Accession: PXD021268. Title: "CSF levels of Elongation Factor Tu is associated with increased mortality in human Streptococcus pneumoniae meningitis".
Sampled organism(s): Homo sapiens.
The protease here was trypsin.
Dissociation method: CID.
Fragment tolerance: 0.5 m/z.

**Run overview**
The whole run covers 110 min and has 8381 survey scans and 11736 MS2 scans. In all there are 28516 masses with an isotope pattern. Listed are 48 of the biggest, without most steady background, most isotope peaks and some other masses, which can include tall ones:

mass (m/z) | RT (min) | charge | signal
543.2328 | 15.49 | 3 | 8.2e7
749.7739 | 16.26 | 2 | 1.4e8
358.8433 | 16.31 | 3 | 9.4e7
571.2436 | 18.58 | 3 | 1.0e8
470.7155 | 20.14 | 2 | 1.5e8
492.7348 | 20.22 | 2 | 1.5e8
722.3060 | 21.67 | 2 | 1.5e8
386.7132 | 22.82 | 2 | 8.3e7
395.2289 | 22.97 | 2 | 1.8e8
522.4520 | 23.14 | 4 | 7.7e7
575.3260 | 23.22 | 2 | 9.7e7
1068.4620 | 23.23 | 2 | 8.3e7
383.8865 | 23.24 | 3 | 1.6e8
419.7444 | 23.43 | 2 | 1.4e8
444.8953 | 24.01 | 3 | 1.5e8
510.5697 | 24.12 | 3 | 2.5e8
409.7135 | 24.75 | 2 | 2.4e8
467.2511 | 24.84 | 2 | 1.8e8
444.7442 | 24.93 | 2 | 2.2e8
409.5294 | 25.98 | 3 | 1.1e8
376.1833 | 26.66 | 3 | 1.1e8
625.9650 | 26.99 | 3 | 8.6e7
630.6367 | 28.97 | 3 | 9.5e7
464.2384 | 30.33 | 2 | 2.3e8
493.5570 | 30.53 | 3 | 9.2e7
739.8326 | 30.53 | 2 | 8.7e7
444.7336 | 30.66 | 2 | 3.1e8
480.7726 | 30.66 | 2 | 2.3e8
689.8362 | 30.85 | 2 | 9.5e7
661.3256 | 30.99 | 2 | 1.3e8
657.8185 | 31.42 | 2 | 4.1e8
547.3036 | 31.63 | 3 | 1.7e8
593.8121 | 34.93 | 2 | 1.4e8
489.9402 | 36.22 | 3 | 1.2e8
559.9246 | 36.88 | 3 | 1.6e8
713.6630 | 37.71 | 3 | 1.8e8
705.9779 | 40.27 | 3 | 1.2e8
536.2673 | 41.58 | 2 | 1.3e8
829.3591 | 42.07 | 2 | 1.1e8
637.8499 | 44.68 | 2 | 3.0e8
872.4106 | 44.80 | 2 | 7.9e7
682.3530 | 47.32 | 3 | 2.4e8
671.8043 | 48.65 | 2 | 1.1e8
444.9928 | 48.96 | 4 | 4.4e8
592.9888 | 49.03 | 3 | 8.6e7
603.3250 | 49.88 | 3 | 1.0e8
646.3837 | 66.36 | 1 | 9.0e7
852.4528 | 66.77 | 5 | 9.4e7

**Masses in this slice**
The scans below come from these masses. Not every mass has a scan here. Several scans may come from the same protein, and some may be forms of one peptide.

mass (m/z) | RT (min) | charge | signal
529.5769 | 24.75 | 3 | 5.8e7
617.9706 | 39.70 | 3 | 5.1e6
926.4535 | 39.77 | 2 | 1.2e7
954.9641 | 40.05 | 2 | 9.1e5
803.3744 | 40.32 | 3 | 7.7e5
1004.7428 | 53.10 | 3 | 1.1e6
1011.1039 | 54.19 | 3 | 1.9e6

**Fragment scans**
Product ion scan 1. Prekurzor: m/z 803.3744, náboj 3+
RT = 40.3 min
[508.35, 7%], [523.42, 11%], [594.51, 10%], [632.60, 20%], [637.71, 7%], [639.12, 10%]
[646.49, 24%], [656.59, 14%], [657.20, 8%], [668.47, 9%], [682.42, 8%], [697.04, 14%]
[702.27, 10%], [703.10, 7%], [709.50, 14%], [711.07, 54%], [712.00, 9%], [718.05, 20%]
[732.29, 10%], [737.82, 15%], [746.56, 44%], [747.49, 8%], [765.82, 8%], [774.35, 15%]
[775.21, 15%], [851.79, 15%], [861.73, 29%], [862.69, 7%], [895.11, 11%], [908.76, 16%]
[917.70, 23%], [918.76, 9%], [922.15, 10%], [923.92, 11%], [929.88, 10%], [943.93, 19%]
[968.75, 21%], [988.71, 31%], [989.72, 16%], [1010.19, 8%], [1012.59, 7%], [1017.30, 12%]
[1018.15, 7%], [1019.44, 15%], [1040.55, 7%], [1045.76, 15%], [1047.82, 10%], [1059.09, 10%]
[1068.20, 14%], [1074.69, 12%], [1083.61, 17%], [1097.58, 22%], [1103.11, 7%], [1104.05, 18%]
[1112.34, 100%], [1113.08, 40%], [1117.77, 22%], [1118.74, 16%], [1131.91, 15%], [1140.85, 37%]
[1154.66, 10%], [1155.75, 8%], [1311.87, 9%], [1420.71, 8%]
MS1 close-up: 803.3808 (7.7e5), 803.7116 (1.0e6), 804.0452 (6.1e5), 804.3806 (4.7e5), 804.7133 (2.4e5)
Match: (+57.02)-KGETFSC(+57.02)MVGHEALPLAFTQK - 45%; KGE(+57.02)TFSC(+57.02)MVGHEALPLAFTQK - 10%; K(+57.02)GETFSC(+57.02)MVGHEALPLAFTQK - 10%
Same sequence; the site is what is uncertain.
Protein: Immunoglobulin alpha-2 heavy chain (P0DOX2) (or a close relative), if the peptide is right
Ions assigned (top candidate): [(523.42, "y_4"), (594.51, "y_5"), (646.49, "b_11++ or y_17+++"), (656.59, "y_12++"), (711.07, "b_12++"), (746.56, "b_13++"), (851.79, "y_15++ or b_15++"), (895.11, "y_16++"), (917.70, "y_8"), (918.76, "y_8 isotope"), (943.93, "b_17++"), (968.75, "y_17++"), (988.71, "y_9"), (989.72, "y_9 isotope"), (1017.30, "b_18++"), (1019.44, "y_18++"), (1083.61, "y_19++"), (1097.58, "b_9"), (1103.11, "y_20-H2O++"), (1112.34, "y_20++"), (1117.77, "y_10"), (1118.74, "y_10 isotope"), (1131.91, "b_20++"), (1154.66, "b_10"), (1155.75, "b_10 isotope"), (1311.87, "y_12"), (1420.71, "b_12")]

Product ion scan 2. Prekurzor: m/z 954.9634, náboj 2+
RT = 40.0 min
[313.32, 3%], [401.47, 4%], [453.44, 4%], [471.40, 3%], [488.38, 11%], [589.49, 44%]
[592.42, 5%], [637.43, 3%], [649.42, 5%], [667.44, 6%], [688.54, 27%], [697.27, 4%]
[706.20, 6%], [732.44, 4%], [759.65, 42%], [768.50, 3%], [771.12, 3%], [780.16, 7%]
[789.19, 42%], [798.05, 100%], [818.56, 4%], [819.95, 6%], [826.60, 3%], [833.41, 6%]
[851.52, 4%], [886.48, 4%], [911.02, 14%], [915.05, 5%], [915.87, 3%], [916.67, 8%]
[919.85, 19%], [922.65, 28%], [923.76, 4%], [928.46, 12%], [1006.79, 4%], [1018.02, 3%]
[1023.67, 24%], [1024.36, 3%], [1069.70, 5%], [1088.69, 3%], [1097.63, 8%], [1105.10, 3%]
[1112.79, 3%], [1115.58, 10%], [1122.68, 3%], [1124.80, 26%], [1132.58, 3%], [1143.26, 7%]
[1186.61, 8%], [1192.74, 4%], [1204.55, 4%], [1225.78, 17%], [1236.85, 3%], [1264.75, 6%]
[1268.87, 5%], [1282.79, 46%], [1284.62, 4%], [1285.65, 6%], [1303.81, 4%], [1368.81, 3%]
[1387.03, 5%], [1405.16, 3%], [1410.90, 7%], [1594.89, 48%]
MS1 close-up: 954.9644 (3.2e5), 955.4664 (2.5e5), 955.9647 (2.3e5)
Match: (+57.02)-QEPSQGTTTYAVTSILR - 40%; QE(+57.02)PSQGTTTYAVTSILR - 30%
Same sequence; the site is what is uncertain.
Protein: Immunoglobulin alpha-2 heavy chain (P0DOX2) (or a close relative), if the peptide is right
Ions assigned (top candidate): [(401.47, "y_3"), (488.38, "y_4"), (589.49, "y_5"), (667.44, "b_6-NH3"), (688.54, "y_6"), (759.65, "y_7"), (768.50, "b_7-NH3"), (789.19, "y_15-H2O++"), (798.05, "y_15++"), (886.48, "b_8"), (922.65, "y_8"), (923.76, "y_8 isotope"), (1023.67, "y_9"), (1122.68, "a_10"), (1124.80, "y_10"), (1132.58, "b_10-H2O"), (1204.55, "b_11-NH3"), (1225.78, "y_11"), (1264.75, "y_12-H2O"), (1282.79, "y_12"), (1303.81, "b_12-NH3"), (1410.90, "y_13"), (1594.89, "y_15")]

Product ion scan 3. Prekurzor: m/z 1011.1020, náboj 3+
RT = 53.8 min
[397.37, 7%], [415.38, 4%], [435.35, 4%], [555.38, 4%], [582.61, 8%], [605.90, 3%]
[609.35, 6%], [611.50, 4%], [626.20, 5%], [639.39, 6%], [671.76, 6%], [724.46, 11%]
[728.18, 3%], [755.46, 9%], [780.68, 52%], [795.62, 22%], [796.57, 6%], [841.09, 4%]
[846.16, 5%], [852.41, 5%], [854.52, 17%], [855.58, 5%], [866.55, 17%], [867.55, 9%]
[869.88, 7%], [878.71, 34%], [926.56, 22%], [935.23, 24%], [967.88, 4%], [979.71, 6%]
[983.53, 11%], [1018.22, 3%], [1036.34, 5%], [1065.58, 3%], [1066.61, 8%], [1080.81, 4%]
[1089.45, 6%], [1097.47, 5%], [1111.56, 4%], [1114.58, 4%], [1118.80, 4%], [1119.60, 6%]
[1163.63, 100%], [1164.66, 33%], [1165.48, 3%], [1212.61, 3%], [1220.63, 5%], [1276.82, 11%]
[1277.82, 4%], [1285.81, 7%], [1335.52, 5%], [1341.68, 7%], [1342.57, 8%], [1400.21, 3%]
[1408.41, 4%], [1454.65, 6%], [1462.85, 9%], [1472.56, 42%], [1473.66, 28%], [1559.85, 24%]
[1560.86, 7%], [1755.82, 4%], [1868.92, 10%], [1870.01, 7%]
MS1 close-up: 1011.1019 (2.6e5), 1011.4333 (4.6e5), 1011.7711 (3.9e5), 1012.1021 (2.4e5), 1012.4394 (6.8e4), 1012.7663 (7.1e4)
Match: (+57.02)-SHC(+57.02)IAEVENDEMPADLPSLAADFVESK - 45%; SH(+57.02)C(+57.02)IAEVENDEMPADLPSLAADFVESK - 30%
Same sequence; the site is what is uncertain.
Protein: Albumin (ALB, P02768), if the peptide is right
Ions assigned (top candidate): [(555.38, "b_4"), (582.61, "y_11++"), (609.35, "y_5"), (724.46, "y_6"), (755.46, "b_6"), (780.68, "y_15++"), (795.62, "y_7"), (796.57, "y_7 isotope"), (846.16, "y_16++"), (854.52, "b_7"), (855.58, "b_7 isotope"), (866.55, "y_8"), (867.55, "y_8 isotope"), (878.71, "b_15++"), (935.23, "b_16++"), (979.71, "y_9"), (983.53, "b_8 or b_17++"), (1018.22, "b_18-H2O++"), (1066.61, "y_10"), (1097.47, "b_9"), (1163.63, "y_11"), (1164.66, "y_11 isotope"), (1212.61, "b_10"), (1276.82, "y_12"), (1277.82, "y_12 isotope"), (1285.81, "b_23++"), (1341.68, "b_11"), (1342.57, "b_11 isotope"), (1454.65, "b_12-H2O"), (1462.85, "y_14"), (1472.56, "b_12"), (1473.66, "b_12 isotope"), (1559.85, "y_15"), (1560.86, "y_15 isotope"), (1755.82, "b_15"), (1868.92, "b_16"), (1870.01, "b_16 isotope")]

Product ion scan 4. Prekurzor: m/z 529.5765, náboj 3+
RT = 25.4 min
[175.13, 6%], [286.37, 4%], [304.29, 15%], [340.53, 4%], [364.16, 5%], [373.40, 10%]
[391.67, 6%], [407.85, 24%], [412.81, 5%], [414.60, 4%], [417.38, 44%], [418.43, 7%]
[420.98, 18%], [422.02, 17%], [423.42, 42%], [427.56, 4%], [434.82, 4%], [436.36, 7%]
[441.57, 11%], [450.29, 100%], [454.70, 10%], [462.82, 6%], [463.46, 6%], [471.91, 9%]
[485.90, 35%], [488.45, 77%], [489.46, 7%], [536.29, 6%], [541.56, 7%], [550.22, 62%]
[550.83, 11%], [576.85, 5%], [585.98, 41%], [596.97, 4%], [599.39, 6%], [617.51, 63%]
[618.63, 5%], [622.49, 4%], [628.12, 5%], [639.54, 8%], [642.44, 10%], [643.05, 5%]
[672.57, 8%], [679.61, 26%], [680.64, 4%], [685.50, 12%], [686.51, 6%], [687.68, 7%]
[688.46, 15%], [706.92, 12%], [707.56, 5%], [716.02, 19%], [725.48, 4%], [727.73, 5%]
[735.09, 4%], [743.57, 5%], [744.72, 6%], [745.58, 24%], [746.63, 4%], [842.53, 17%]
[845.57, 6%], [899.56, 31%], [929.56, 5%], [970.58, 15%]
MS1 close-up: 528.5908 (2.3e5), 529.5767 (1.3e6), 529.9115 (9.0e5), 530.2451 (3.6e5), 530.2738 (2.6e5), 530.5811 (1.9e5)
Match: (+42.01)-ENMAEEELLPLEK - 75%
Protein: tRNA (guanine(27)-N(2))-dimethyltransferase (TRMT1L, Q7Z2T5), if the peptide is right
Ions assigned: [(286.37, "b_2"), (417.38, "b_3"), (418.43, "b_3 isotope"), (485.90, "y_8++ or b_8-H2O++"), (488.45, "b_4"), (489.46, "b_4 isotope"), (550.22, "y_9++"), (585.98, "y_10++"), (617.51, "b_5"), (618.63, "b_5 isotope"), (642.44, "y_11-H2O++"), (970.58, "y_8 or b_8-H2O")]

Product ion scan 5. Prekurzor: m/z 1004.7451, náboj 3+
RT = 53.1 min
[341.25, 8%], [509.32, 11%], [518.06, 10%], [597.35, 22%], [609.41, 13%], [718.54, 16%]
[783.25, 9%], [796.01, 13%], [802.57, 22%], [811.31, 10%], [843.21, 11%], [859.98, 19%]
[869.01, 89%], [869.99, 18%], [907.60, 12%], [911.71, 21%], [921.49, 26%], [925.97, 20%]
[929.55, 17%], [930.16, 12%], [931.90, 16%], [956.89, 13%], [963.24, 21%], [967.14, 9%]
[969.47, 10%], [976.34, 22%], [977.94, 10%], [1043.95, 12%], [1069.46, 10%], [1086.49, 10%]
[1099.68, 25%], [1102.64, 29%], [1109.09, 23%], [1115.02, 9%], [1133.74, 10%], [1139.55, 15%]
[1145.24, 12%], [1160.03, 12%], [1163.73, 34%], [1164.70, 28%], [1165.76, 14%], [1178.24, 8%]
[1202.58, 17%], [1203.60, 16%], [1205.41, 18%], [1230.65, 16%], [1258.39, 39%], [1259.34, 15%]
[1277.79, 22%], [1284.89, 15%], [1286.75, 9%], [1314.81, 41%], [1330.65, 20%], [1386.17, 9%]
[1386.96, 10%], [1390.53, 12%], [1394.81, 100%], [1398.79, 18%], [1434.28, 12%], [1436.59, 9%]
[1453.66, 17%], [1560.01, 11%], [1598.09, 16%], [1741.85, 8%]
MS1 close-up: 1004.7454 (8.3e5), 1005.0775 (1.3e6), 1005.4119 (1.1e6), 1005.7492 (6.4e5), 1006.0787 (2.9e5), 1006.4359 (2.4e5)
Match: SHC(+57.02)IAEVENDEMPADLPSLAADFVESK with a calcium ion in place of two protons (+37.947 Da); the site is not settled - 90%
Protein: Albumin (ALB, P02768)
Ions assigned: [(609.41, "y_5"), (859.98, "b_15-H2O++"), (869.01, "b_15++"), (929.55, "y_17++"), (1043.95, "y_19++"), (1145.24, "b_21++"), (1163.73, "y_11"), (1164.70, "y_11 isotope"), (1202.58, "b_22++"), (1258.39, "y_23++"), (1314.81, "y_24++"), (1390.53, "b_25++"), (1394.81, "y_25++")]

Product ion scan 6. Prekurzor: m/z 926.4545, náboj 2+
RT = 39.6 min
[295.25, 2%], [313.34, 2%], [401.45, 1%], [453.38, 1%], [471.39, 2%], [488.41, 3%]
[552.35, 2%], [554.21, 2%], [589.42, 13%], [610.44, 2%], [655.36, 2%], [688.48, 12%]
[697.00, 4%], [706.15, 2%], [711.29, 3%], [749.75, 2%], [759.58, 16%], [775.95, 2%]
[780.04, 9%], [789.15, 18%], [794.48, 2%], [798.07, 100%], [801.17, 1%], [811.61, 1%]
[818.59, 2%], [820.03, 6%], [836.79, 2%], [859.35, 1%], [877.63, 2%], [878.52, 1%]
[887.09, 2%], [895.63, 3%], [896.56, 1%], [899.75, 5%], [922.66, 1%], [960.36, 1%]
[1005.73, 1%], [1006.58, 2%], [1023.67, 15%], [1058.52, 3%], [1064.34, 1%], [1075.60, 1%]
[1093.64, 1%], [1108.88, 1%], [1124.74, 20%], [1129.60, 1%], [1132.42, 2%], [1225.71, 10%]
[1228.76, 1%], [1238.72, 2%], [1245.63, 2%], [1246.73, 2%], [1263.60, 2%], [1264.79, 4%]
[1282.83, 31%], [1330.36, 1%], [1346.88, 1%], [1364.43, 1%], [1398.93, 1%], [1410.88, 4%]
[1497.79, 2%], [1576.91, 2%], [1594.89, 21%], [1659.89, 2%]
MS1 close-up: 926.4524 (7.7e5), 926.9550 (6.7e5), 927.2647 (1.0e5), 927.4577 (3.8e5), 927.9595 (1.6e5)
Match: QEPSQGTTTYAVTSILR - 99%
Protein: Immunoglobulin alpha-2 heavy chain (P0DOX2) (or a close relative)
Ions assigned: [(471.39, "y_4-NH3"), (488.41, "y_4"), (552.35, "b_5-H2O"), (589.42, "y_5"), (688.48, "y_6"), (697.00, "y_13-H2O++"), (706.15, "y_13++"), (711.29, "b_7-NH3"), (749.75, "y_14++"), (759.58, "y_7"), (789.15, "y_15-H2O++"), (798.07, "y_15++"), (1023.67, "y_9"), (1124.74, "y_10"), (1225.71, "y_11"), (1245.63, "b_12-H2O"), (1246.73, "b_12-NH3"), (1263.60, "b_12"), (1264.79, "y_12-H2O"), (1282.83, "y_12"), (1410.88, "y_13"), (1497.79, "y_14"), (1594.89, "y_15"), (1659.89, "b_16-H2O")]

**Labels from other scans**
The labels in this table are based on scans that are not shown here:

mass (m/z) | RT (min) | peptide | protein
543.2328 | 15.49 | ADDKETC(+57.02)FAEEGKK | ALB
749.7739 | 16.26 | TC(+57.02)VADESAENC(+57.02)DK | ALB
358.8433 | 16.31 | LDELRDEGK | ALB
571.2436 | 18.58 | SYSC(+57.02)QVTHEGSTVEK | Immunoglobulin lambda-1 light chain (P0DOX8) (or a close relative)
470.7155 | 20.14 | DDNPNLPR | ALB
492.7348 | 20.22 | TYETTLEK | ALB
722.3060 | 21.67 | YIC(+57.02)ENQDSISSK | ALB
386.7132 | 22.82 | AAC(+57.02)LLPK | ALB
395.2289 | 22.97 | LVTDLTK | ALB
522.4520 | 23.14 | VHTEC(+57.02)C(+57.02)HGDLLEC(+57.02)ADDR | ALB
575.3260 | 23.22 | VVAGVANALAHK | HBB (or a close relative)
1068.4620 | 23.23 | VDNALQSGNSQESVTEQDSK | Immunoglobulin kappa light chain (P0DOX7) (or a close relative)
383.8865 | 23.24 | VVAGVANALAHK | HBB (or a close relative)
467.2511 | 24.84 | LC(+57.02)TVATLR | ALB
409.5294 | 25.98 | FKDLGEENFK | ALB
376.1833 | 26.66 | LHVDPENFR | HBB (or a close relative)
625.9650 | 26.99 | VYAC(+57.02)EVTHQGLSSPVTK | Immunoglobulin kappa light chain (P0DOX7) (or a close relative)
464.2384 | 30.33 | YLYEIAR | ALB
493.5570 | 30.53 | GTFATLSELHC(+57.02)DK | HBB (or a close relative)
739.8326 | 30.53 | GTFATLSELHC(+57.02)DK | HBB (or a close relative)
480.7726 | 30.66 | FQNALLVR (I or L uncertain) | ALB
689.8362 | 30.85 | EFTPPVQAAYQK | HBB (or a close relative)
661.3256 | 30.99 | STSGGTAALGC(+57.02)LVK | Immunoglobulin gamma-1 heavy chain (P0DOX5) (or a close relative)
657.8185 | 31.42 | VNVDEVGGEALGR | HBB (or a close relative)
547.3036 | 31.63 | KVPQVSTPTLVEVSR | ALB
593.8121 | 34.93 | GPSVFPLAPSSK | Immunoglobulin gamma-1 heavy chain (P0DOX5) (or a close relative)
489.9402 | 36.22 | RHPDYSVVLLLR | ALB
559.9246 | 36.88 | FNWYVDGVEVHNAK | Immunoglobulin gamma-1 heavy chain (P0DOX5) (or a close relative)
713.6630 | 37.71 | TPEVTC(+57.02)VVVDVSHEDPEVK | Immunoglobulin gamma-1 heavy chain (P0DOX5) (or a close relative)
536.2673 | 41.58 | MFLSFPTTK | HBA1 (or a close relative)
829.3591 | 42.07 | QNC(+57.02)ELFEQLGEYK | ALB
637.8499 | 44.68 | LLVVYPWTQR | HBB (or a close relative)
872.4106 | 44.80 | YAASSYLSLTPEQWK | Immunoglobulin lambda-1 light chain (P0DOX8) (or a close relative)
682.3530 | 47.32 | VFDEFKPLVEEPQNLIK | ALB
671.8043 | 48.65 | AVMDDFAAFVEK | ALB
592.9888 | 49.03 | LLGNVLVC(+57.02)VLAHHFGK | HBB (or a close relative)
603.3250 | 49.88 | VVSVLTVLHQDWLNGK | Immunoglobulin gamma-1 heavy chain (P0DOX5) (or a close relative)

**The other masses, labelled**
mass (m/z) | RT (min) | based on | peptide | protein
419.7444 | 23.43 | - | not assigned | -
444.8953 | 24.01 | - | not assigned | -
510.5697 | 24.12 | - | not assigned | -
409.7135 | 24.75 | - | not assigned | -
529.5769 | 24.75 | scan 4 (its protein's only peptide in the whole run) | (+42.01)-ENMAEEELLPLEK (uncertain) | TRMT1L, if the peptide is right (rests on one peptide)
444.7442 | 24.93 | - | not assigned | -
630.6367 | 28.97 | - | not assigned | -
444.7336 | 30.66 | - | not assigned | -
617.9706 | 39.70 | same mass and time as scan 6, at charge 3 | QEPSQGTTTYAVTSILR | Immunoglobulin alpha-2 heavy chain (P0DOX2) (or a close relative)
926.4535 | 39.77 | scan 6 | QEPSQGTTTYAVTSILR | Immunoglobulin alpha-2 heavy chain (P0DOX2) (or a close relative)
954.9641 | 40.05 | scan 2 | (+57.02)-QEPSQGTTTYAVTSILR (only a guess) | Immunoglobulin alpha-2 heavy chain (P0DOX2) (or a close relative), if the peptide is right
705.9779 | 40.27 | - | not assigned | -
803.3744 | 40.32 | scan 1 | (+57.02)-KGETFSC(+57.02)MVGHEALPLAFTQK (only a guess) | Immunoglobulin alpha-2 heavy chain (P0DOX2) (or a close relative), if the peptide is right
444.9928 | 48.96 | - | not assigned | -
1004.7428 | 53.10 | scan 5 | SHC(+57.02)IAEVENDEMPADLPSLAADFVESK with a calcium ion in place of two protons (+37.947 Da) (unlocalised) | ALB
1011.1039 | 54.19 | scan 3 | (+57.02)-SHC(+57.02)IAEVENDEMPADLPSLAADFVESK (only a guess) | ALB, if the peptide is right
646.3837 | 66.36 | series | probably an ethoxylated polymer, in a series 44.026 Da apart in neutral mass | -
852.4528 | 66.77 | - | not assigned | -